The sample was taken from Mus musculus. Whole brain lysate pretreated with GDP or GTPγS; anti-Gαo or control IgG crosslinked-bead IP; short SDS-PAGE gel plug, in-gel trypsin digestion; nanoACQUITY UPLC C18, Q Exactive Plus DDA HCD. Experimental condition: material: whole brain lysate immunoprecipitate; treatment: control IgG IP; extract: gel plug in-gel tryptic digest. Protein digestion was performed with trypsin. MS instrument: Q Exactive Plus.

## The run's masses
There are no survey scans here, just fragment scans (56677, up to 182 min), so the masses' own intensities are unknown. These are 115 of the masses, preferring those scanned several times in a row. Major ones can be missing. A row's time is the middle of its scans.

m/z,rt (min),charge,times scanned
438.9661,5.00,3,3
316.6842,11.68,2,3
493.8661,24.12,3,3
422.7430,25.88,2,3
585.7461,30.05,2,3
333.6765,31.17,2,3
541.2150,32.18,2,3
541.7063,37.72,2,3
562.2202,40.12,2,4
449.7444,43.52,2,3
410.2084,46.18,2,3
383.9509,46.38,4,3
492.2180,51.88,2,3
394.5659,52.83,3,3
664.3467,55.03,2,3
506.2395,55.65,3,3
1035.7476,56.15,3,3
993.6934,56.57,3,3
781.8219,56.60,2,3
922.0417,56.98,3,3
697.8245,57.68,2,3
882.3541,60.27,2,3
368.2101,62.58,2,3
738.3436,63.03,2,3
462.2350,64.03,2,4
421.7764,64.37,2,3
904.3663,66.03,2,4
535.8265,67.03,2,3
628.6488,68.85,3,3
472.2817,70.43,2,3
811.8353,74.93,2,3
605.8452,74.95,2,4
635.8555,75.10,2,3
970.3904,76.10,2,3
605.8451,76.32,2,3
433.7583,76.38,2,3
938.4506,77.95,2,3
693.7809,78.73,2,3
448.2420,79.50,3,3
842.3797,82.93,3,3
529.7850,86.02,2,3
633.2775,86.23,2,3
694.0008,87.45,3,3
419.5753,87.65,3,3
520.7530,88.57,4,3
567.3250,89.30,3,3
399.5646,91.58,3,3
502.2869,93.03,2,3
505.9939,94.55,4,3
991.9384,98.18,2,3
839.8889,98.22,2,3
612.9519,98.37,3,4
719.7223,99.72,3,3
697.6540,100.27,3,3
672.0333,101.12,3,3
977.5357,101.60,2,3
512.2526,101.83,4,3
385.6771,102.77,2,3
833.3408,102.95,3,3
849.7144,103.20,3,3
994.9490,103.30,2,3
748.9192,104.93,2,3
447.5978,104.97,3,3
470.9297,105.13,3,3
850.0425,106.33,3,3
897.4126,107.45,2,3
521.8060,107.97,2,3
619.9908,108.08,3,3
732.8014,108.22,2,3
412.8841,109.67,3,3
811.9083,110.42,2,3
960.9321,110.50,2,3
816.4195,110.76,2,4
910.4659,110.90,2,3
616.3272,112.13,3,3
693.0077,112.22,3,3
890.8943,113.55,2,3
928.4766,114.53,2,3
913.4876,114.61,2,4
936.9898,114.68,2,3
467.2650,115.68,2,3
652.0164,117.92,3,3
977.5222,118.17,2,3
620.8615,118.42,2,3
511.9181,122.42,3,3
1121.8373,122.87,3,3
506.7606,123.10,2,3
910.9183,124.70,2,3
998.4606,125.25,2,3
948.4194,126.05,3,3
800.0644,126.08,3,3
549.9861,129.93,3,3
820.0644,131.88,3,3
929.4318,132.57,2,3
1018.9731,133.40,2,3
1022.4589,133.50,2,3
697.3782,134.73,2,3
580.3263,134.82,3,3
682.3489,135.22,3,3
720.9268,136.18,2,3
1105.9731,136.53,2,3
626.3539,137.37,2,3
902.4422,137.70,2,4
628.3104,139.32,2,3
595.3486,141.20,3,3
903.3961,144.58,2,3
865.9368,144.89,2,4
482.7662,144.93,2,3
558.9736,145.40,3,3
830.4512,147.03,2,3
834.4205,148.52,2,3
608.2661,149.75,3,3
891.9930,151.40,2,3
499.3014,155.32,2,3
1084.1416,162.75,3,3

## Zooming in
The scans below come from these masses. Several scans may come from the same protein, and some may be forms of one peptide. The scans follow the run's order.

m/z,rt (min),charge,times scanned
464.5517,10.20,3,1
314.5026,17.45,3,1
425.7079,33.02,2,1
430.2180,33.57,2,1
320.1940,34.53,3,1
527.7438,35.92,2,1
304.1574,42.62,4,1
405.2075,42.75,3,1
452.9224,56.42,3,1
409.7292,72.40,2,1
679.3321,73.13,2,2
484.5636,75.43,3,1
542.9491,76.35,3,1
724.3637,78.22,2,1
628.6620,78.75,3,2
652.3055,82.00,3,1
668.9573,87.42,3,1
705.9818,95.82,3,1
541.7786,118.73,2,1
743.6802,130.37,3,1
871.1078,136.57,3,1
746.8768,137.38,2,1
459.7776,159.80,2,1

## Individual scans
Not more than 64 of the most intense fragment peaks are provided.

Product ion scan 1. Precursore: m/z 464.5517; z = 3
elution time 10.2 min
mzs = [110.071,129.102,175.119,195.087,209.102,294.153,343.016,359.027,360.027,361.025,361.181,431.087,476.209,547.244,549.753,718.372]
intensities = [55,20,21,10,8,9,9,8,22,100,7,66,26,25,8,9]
Candidates: {"VGHGDKNHADADR": "90%"}
Peak assignments:
- imm. H, 110.071
- a2, 129.102
- y1, 175.119
- internal-GH, 195.087
- internal-HA, 209.102
- b3, 294.153
- y3, 361.181
- y4, 476.209
- y5, 547.244
- y10^2, 549.753

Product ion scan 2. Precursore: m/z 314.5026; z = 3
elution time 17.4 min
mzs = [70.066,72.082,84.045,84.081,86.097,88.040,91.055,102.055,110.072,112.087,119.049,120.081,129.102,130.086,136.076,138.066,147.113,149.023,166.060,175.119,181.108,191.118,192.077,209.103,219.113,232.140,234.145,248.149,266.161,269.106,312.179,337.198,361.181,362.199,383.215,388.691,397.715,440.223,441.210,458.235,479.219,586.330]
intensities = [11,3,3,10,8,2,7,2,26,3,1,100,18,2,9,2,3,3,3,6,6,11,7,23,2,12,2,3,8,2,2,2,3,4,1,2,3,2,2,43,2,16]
Candidates: {"FAHKPEGR": "99%"}
Peak assignments:
- imm. P, 70.066
- imm. E-H2O, 84.045
- imm. K-NH3, 84.081
- imm. E, 102.055
- imm. H, 110.072
- imm. R-NH3, 112.087
- imm. F, 120.081
- y1, 175.119
- internal-AH-CO, 181.108
- a2, 191.118
- internal-AH, 209.103
- b2, 219.113
- y2, 232.140
- internal-HK, 266.161
- internal-AHK, 337.198
- y3, 361.181
- y6^2, 362.199
- y7^2, 397.715
- y4-H2O, 440.223
- y4-NH3, 441.210
- y4, 458.235
- y5, 586.330

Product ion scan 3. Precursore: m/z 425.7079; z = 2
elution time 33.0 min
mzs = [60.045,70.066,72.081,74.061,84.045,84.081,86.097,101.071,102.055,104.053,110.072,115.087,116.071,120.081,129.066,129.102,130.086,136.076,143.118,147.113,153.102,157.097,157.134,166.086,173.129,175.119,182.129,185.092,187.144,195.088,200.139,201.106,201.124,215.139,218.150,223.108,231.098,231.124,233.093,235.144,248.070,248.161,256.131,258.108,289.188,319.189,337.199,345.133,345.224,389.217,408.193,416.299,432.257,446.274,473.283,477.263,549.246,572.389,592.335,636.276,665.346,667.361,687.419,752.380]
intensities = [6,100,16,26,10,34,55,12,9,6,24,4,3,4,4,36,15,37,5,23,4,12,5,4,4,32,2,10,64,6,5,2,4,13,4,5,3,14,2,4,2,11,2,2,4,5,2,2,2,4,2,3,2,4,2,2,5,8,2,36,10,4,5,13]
Candidates: {"TLSC[Carbamidomethyl]VDR": "90%"}
Peak assignments:
- imm. S, 60.045
- imm. V, 72.081
- a1, 74.061
- imm. L/I, 86.097
- y1, 175.119
- a2, 187.144
- b2, 215.139
- y3, 389.217
- y4, 549.246
- y5, 636.276

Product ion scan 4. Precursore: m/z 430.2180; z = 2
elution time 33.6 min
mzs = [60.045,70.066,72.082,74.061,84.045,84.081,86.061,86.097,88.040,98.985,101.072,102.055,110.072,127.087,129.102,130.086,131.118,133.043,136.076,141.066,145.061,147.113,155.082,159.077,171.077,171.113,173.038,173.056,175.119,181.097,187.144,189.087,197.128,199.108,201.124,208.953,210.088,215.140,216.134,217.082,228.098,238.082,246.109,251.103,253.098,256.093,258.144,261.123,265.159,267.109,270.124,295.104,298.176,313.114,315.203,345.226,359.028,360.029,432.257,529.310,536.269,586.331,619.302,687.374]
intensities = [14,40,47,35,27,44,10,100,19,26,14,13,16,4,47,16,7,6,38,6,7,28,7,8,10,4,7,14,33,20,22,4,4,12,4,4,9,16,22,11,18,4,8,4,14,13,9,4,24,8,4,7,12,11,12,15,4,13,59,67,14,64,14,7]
Candidates: {"DGTGPSGLR": "99%"}
Peak assignments:
- imm. S, 60.045
- imm. P, 70.066
- imm. T, 74.061
- imm. L/I, 86.097
- a1, 88.040
- internal-GP-CO, 127.087
- internal-GT-H2O, 141.066
- a2, 145.061
- internal-GP, 155.082
- internal-GT, 159.077
- internal-GL, 171.113
- b2, 173.056
- y1, 175.119
- a3, 246.109
- b3-H2O, 256.093
- internal-SGL, 258.144
- y5^2, 265.159
- b4-H2O, 313.114
- y3, 345.226
- y4, 432.257
- y5, 529.310
- y6, 586.331
- y7, 687.374

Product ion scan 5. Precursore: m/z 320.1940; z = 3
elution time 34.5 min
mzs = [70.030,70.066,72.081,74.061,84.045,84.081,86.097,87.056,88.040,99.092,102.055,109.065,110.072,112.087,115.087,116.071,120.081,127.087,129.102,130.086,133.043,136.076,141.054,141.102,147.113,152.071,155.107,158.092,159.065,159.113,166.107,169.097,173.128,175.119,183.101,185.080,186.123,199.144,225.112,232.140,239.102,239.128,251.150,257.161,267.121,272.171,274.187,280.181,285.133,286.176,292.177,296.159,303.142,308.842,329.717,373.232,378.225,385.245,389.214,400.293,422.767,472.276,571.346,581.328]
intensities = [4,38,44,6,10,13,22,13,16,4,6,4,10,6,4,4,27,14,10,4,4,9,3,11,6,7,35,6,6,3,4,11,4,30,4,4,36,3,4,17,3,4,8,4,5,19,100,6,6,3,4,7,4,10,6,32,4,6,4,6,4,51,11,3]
Candidates: {"SLGISIVGGR": "55%", "none of these": "45%"}
Peak assignments:
- imm. V, 72.081
- imm. L/I, 86.097
- imm. R-NH3, 112.087
- y1-NH3, 158.092
- a2, 173.128
- y1, 175.119
- y2, 232.140
- b6, 571.346

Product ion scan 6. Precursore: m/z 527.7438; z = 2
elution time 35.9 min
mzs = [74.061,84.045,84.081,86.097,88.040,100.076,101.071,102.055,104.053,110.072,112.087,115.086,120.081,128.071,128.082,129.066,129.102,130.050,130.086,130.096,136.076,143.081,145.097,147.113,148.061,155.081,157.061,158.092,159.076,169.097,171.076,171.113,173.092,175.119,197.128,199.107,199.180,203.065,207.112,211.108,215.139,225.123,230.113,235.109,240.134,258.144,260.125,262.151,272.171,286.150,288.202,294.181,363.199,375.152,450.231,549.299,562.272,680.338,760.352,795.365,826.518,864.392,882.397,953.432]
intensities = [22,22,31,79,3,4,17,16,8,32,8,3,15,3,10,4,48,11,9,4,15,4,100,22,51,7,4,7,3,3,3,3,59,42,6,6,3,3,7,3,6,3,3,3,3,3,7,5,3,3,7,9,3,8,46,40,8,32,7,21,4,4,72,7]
Candidates: {"TASDMVSTSR": "99%"}
Peak assignments:
- a1, 74.061
- imm. D, 88.040
- imm. M, 104.053
- imm. R-NH3, 112.087
- a2, 145.097
- b2-H2O, 155.081
- y1-NH3, 158.092
- internal-AS, 159.076
- b2, 173.092
- y1, 175.119
- internal-SD, 203.065
- b3, 260.125
- y2, 262.151
- y3, 363.199
- b4, 375.152
- y4, 450.231
- y5, 549.299
- y6, 680.338
- y7, 795.365
- y8-H2O, 864.392
- y8, 882.397
- y9, 953.432

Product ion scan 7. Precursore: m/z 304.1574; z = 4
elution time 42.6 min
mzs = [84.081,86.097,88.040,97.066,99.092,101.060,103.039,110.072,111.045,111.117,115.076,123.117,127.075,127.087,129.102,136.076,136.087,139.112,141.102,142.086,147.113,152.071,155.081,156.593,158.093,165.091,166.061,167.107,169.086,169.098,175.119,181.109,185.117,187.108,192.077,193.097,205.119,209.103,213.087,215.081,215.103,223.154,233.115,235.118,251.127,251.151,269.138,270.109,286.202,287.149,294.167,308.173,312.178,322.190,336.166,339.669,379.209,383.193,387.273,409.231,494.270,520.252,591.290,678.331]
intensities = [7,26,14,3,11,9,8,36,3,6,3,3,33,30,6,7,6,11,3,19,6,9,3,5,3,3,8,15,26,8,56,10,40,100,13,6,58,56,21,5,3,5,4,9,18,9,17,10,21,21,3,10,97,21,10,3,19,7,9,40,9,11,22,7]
Candidates: {"DVAHLGPDPHR": "99%"}
Peak assignments:
- imm. L/I, 86.097
- a1, 88.040
- imm. H, 110.072
- internal-GP-CO, 127.087
- internal-GP, 155.081
- y2^2, 156.593
- y1-NH3, 158.093
- y1, 175.119
- internal-AH-CO, 181.109
- a2, 187.108
- y3^2, 205.119
- internal-AH, 209.103
- internal-PD, 213.087
- b2, 215.103
- internal-HL-CO, 223.154
- internal-PH, 235.118
- internal-HL, 251.151
- internal-GPD, 270.109
- y2-H2O, 294.167
- internal-VAH, 308.173
- y2, 312.178
- internal-AHL, 322.190
- y6^2, 339.669
- internal-AHLG, 379.209
- internal-LGPD, 383.193
- y3, 409.231
- b10^2, 520.252
- y6, 678.331

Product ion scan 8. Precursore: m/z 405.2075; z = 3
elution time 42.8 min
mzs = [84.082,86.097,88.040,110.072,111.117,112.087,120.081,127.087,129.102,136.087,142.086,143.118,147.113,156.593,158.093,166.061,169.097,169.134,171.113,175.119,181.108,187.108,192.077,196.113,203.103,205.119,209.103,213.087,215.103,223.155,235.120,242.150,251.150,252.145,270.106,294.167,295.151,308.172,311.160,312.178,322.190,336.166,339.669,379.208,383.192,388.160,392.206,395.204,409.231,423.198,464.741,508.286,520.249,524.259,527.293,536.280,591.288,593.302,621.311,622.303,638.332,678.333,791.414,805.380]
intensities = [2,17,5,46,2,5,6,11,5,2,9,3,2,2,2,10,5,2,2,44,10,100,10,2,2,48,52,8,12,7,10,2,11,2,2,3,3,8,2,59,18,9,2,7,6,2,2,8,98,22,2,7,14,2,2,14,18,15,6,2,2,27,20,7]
Same neutral mass as scan 7, in a different charge state and at about the same time. The peaks in common include that scan's b10^2, y1, y2, y2^2, y3, y3^2, y6 and y6^2.
Candidates: {"DVAHLGPDPHR": "99%"}
Peak assignments:
- imm. L/I, 86.097
- a1, 88.040
- imm. H, 110.072
- imm. R-NH3, 112.087
- internal-VA-CO, 143.118
- y2^2, 156.593
- y1-NH3, 158.093
- internal-VA, 171.113
- y1, 175.119
- internal-AH-CO, 181.108
- a2, 187.108
- y3^2, 205.119
- internal-AH, 209.103
- internal-PD, 213.087
- b2, 215.103
- internal-HL-CO, 223.155
- internal-PH, 235.120
- internal-HL, 251.150
- internal-GPD, 270.106
- y2-H2O, 294.167
- y2-NH3, 295.151
- internal-VAH, 308.172
- y5^2, 311.160
- y2, 312.178
- internal-AHL, 322.190
- y6^2, 339.669
- internal-AHLG, 379.208
- internal-LGPD, 383.192
- y3-NH3, 392.206
- a4, 395.204
- y3, 409.231
- b4, 423.198
- y8^2, 464.741
- a5, 508.286
- b10^2, 520.249
- y4, 524.259
- b5, 536.280
- b6, 593.302
- y5, 621.311
- y6, 678.333
- y7, 791.414
- b8, 805.380

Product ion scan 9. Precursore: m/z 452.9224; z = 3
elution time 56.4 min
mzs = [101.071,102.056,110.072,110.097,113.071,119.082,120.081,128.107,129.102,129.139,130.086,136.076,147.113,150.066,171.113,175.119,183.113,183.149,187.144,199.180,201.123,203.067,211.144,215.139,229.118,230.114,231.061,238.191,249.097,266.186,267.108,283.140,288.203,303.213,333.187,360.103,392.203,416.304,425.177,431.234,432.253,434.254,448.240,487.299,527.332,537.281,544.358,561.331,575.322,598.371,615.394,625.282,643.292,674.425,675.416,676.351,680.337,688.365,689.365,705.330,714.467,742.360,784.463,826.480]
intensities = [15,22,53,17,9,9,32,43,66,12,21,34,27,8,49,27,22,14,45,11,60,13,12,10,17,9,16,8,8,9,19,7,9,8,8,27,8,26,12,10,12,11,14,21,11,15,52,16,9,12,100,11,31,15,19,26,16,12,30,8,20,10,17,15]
Candidates: {"[Acetyl]-LKDDEVAQLRK": "90%"}
Peak assignments:
- imm. Q, 101.071
- imm. E, 102.056
- a1, 128.107
- y1-H2O, 129.102
- y1-NH3, 130.086
- y1, 147.113
- b2-H2O, 266.186
- y2, 303.213
- internal-DDE, 360.103
- y3, 416.304
- y4-NH3, 527.332
- y9^2, 537.281
- y4, 544.358
- y5-NH3, 598.371
- y5, 615.394
- b5-H2O, 625.282
- b5, 643.292
- y6, 714.467
- b6, 742.360
- y7-NH3, 826.480

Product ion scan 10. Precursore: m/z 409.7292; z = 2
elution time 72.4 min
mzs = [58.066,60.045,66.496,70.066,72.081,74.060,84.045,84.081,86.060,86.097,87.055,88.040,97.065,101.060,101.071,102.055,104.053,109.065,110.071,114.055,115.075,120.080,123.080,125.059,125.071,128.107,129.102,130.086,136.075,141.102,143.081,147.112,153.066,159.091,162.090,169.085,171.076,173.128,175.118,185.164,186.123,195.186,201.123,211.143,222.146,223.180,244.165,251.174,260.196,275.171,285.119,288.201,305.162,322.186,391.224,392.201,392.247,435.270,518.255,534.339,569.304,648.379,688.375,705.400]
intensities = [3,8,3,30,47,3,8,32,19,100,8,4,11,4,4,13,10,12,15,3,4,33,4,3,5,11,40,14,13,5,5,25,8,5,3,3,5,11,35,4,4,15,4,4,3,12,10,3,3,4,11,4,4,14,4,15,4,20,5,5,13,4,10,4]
Candidates: {"[Acetyl]-AGNVIFR": "85%", "none of these": "15%"}
Peak assignments:
- imm. V, 72.081
- a1, 86.060
- imm. L/I, 86.097
- imm. N, 87.055
- b1, 114.055
- imm. F, 120.080
- a2, 143.081
- b2-H2O, 153.066
- b2, 171.076
- y1, 175.118
- b3, 285.119
- y2-NH3, 305.162
- y2, 322.186
- y3, 435.270
- y4, 534.339
- y5, 648.379
- y6-NH3, 688.375
- y6, 705.400

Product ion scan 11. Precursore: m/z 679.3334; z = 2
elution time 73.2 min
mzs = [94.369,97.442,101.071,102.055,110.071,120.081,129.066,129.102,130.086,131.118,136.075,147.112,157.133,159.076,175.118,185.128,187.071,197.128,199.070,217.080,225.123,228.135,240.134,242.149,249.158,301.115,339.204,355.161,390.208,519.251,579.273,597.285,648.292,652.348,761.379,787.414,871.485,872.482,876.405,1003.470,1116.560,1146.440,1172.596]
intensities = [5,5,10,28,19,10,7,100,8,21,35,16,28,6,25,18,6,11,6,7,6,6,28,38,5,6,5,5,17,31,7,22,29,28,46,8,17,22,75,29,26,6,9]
Candidates: {"[Gln->pyro-Glu]-QIEKDLEEQSR": "99%"}
Peak assignments:
- imm. Q, 101.071
- imm. E, 102.055
- y1, 175.118
- a2, 197.128
- b2, 225.123
- y3, 390.208
- y4, 519.251
- b5-H2O, 579.273
- b5, 597.285
- y5, 648.292
- y6, 761.379
- y7, 876.405

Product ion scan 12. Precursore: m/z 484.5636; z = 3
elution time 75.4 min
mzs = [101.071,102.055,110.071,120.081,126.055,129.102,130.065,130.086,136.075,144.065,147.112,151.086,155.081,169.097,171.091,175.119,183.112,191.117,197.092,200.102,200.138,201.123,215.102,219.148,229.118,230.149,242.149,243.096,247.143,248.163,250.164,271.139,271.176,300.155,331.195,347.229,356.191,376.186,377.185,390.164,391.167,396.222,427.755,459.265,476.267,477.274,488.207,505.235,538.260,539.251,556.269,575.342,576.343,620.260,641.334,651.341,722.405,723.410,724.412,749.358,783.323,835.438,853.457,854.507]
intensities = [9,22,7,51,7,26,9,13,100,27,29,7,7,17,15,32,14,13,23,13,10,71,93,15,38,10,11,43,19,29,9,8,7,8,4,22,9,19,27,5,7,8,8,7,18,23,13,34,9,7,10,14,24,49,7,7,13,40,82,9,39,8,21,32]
Candidates: {"EALQNIYDQSDR": "99%"}
Peak assignments:
- imm. Q, 101.071
- a1, 102.055
- imm. Y, 136.075
- y1, 175.119
- internal-LQN, 356.191
- y4-NH3, 488.207
- y4, 505.235
- b5-H2O, 538.260
- b5, 556.269
- y5, 620.260
- b6-H2O, 651.341
- y6, 783.323

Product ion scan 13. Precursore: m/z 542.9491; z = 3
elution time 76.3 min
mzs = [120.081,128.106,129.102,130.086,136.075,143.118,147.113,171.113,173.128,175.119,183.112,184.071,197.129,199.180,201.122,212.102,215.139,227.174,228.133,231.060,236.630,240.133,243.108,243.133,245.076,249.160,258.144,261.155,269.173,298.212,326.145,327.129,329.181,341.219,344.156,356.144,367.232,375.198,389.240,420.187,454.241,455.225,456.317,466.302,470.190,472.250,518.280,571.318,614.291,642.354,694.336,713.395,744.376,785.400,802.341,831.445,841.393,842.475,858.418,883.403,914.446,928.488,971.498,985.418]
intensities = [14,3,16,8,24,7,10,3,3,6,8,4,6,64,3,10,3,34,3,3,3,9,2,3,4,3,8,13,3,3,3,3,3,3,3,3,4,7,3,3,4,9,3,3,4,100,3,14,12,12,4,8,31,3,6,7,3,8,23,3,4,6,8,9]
Candidates: {"LIASVADDEAAVPNNK": "99%"}
Peak assignments:
- y1-H2O, 129.102
- y1-NH3, 130.086
- internal-VA-CO, 143.118
- y1, 147.113
- internal-VA, 171.113
- internal-VP, 197.129
- a2, 199.180
- internal-PN, 212.102
- b2, 227.174
- internal-DD, 231.060
- y4^2, 236.630
- internal-ASV-H2O, 240.133
- internal-DE, 245.076
- internal-ASV, 258.144
- y2, 261.155
- b3, 298.212
- internal-PNN, 326.145
- internal-ASVA, 329.181
- b4-H2O, 367.232
- y3, 375.198
- y4-H2O, 454.241
- y4-NH3, 455.225
- b5-H2O, 466.302
- y4, 472.250
- y5, 571.318
- y6, 642.354
- y7, 713.395
- b8, 785.400
- b9, 914.446
Likely also present: ILNPEEIEK (2+), giving b3 341.219, y3 389.240, y4 518.280, y6 744.376, y7 858.418, y8 971.498

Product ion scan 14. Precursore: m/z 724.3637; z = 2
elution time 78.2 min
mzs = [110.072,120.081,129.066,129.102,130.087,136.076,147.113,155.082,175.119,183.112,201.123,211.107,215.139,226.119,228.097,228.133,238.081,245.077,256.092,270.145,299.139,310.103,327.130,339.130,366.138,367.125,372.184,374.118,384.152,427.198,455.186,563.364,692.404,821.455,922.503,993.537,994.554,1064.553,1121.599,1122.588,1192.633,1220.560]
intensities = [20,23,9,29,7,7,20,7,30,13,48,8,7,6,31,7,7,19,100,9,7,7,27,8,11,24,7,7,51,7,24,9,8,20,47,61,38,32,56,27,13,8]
Candidates: {"[Delta:H(2)C(2)]-DNAGAATEEFIKR": "80%", "none of these": "20%"}
Peak assignments:
- imm. F, 120.081
- internal-AG, 129.066
- y1, 175.119
- a2, 228.097
- b2-H2O, 238.081
- b2, 256.092
- a3, 299.139
- b3-NH3, 310.103
- b3, 327.130
- b4-H2O, 366.138
- b4-NH3, 367.125
- b4, 384.152
- b5, 455.186
- y4, 563.364
- y5, 692.404
- y6, 821.455
- y7, 922.503
- y8, 993.537
- y9, 1064.553
- y10, 1121.599
- y11, 1192.633

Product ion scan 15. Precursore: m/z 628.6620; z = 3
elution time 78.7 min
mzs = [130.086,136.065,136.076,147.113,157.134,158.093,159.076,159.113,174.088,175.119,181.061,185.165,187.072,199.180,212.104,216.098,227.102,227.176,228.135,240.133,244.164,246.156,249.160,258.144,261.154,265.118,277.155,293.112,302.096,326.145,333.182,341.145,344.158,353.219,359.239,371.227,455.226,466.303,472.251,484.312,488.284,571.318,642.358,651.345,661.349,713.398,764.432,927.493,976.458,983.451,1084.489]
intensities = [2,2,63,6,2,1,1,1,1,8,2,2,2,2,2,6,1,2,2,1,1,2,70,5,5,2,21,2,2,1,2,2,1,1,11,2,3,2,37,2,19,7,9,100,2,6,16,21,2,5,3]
Against scan 13, this peptide measures about 257.14 Da heavier. Recurring here: that scan's y1, y2, y4, y5, y6 and y7. Moved by the same mass: scan 13's b2 to 484.312 (b4 here).
Candidates: {"EKLIASVADDEAAVPNNK": "99%"}
Peak assignments:
- y1-NH3, 130.086
- y1, 147.113
- b2-H2O, 240.133
- b2, 258.144
- y2, 261.154
- b3-H2O, 353.219
- b3, 371.227
- y4-NH3, 455.226
- b4-H2O, 466.303
- y4, 472.251
- b4, 484.312
- y5, 571.318
- y6, 642.358
- y7, 713.398

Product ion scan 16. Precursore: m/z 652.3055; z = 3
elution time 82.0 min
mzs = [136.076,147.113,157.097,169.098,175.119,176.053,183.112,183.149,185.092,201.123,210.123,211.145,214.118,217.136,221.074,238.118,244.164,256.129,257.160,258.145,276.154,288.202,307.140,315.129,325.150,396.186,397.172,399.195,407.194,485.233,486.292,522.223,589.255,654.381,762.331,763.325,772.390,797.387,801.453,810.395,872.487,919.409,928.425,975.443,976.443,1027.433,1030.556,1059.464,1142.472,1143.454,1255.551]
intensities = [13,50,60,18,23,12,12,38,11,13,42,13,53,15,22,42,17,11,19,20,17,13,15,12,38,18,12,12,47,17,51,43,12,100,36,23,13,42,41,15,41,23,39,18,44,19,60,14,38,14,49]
Candidates: {"VGGAEGTKLDDDFKDMEK": "99%"}
Peak assignments:
- y1, 147.113
- b2, 157.097
- b3, 214.118
- y2-H2O, 258.145
- y2, 276.154
- internal-GGAE, 315.129
- b5-H2O, 396.186
- y6^2, 399.195
- y3, 407.194
- y4, 522.223
- y6, 797.387
- y17-H2O^2, 919.409
- y17^2, 928.425
- y8, 1027.433
- y9, 1142.472
- y10, 1255.551

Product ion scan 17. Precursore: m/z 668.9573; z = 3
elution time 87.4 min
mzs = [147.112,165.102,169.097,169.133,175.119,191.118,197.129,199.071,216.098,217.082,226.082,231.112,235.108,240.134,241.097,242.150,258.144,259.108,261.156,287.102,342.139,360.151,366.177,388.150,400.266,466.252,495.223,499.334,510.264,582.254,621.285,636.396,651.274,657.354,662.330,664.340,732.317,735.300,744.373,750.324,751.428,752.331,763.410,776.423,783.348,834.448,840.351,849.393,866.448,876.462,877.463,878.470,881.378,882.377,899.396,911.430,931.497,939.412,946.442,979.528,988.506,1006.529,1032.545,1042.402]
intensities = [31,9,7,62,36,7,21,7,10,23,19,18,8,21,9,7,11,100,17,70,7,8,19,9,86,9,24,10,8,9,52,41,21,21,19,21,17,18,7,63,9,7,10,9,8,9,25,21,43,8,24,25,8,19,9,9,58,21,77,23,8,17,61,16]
Candidates: {"QKFC[Carbamidomethyl]GMFC[Carbamidomethyl]PVEGSSENK": "99%"}
Peak assignments:
- y1, 147.112
- b2-NH3, 240.134
- y2, 261.156
- b5, 621.285
- y7-H2O, 732.317
- b6-NH3, 735.300
- y7, 750.324
- b6, 752.331
- y8, 849.393
- b7-H2O, 881.378
- b7-NH3, 882.377
- b7, 899.396
- y9, 946.442
- b8-NH3, 1042.402

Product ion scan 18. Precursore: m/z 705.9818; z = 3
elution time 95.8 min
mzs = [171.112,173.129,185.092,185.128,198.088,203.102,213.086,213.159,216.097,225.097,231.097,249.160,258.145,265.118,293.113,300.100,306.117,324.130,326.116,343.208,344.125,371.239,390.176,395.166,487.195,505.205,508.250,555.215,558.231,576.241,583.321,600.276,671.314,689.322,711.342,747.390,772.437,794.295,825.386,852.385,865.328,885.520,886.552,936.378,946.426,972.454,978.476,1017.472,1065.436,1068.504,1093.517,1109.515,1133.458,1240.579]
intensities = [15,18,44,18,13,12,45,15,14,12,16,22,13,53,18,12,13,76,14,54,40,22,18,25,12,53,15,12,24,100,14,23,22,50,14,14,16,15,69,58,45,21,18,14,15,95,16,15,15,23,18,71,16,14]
Candidates: {"YEGSGDGGAAAQSLYIAN[Deamidated]HAY": "90%"}
Peak assignments:
- a2, 265.118
- b2, 293.113
- internal-AN[Deamidated]H, 324.130
- y3, 390.176
- internal-AN[Deamidated]HA, 395.166
- y4-H2O, 487.195
- y4, 505.205
- y5, 576.241
- y6, 689.322
- b9, 794.295
- y7, 852.385
- b10, 865.328
- b11, 936.378
- b13-H2O, 1133.458

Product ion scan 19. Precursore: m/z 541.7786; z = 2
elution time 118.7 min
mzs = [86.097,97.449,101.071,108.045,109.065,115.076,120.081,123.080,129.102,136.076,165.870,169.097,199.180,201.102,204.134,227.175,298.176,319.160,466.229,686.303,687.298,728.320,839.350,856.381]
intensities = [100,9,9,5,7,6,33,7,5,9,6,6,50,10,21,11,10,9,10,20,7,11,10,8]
Candidates: no confident match

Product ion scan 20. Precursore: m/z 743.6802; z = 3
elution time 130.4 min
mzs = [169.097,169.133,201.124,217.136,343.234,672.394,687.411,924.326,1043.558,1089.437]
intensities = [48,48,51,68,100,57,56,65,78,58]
Candidates: {"M[Oxidation]VQQC[Carbamidomethyl]C[Carbamidomethyl]TYVEEITDLPVK": "60%", "none of these": "40%"}
Peak assignments:
- y3, 343.234
- y6, 672.394
- b7, 924.326
- y9, 1043.558

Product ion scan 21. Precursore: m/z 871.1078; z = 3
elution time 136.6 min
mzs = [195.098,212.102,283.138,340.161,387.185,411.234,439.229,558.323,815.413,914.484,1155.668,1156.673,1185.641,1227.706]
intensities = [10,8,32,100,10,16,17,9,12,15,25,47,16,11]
Candidates: {"[Delta:H(2)C(2)]-AGGAGVPAFYTSTGYGTLVQEGGSPIK": "40%", "none of these": "60%"}
Peak assignments:
- b3, 212.102
- b4, 283.138
- b5, 340.161
- a6, 411.234
- b6, 439.229
- y6, 558.323
- y8, 815.413
- y9, 914.484
- y12, 1185.641

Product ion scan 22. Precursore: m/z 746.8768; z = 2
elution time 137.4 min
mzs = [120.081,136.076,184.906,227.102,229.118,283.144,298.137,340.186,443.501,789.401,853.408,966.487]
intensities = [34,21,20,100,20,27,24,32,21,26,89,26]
Candidates: not identified

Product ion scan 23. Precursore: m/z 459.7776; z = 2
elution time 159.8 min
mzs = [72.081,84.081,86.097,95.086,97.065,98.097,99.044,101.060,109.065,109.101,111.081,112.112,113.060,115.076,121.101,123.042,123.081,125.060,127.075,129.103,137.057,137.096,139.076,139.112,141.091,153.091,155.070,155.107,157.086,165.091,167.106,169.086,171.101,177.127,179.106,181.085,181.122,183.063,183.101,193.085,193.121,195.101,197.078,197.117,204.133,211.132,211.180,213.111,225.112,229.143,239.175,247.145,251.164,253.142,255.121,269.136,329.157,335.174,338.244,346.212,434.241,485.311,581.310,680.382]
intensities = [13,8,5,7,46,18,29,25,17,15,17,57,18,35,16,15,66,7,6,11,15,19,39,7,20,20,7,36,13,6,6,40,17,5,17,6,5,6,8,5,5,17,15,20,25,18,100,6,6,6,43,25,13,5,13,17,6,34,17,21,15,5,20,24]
Candidates: {"[Delta:H(2)C(2)]-VLVFVMGK": "85%", "none of these": "15%"}
Peak assignments:
- imm. V, 72.081
- imm. K-NH3, 84.081
- imm. L/I, 86.097
- a1, 98.097
- y1-H2O, 129.103
- y2, 204.133
- a2, 211.180
- b2, 239.175
- y3, 335.174
- b3, 338.244
- internal-VFV, 346.212
- y4, 434.241
- b4, 485.311
- y5, 581.310
- y6, 680.382

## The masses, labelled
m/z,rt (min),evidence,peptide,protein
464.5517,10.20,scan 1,VGHGDKNHADADR,Mtmr2
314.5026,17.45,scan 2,FAHKPEGR,Mtmr2
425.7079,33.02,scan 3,TLSC[Carbamidomethyl]VDR,Gapvd1
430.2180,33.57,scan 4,DGTGPSGLR,Phaf1
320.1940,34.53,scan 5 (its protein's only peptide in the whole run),SLGISIVGGR (uncertain),"Mpdz, if the peptide is right (rests on one peptide)"
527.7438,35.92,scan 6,TASDMVSTSR,Psmd12
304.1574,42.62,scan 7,DVAHLGPDPHR,Dpysl2
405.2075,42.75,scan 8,DVAHLGPDPHR,Dpysl2
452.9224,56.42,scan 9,[Acetyl]-LKDDEVAQLRK,Ldhb
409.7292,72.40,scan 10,[Acetyl]-AGNVIFR,Oxct1
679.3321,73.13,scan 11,[Gln->pyro-Glu]-QIEKDLEEQSR,Appl1
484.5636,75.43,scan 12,EALQNIYDQSDR,Dpysl2
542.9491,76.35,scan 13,LIASVADDEAAVPNNK,Ldhb
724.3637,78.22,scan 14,[Delta:H(2)C(2)]-DNAGAATEEFIKR (uncertain),"Aldoc, if the peptide is right"
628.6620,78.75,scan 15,EKLIASVADDEAAVPNNK,Ldhb
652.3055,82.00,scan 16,VGGAEGTKLDDDFKDMEK,Sh3gl1
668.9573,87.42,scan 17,QKFC[Carbamidomethyl]GMFC[Carbamidomethyl]PVEGSSENK,Dpysl2
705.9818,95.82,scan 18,YEGSGDGGAAAQSLYIAN[Deamidated]HAY,Aldoc
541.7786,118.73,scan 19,unknown,-
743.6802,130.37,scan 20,M[Oxidation]VQQC[Carbamidomethyl]C[Carbamidomethyl]TYVEEITDLPVK (uncertain),"Psmd12, if the peptide is right"
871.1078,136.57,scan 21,[Delta:H(2)C(2)]-AGGAGVPAFYTSTGYGTLVQEGGSPIK (only a guess),"Oxct1, if the peptide is right"
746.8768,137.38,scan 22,unknown,-
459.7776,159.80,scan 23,[Delta:H(2)C(2)]-VLVFVMGK,Pfn2

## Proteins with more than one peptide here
- Scans 1 and 2: 2 peptides of Phosphatidylinositol-3,5-bisphosphate 3-phosphatase MTMR2 (Mtmr2, Q9Z2D1). These scans cover residues 163-170 and 464-476 of its 643 residues.
- Scans 7, 8, 12 and 17: 3 peptides of Dihydropyrimidinase-related protein 2 (Dpysl2, A0AAQ4VMY7). These scans cover residues 32-48, 70-80 and 106-117 of its 673 residues.
- Scans 9, 13 and 15: 3 peptides of L-lactate dehydrogenase B chain (Ldhb, P16125). These scans cover residues 6-23 and 309-319 of its 334 residues.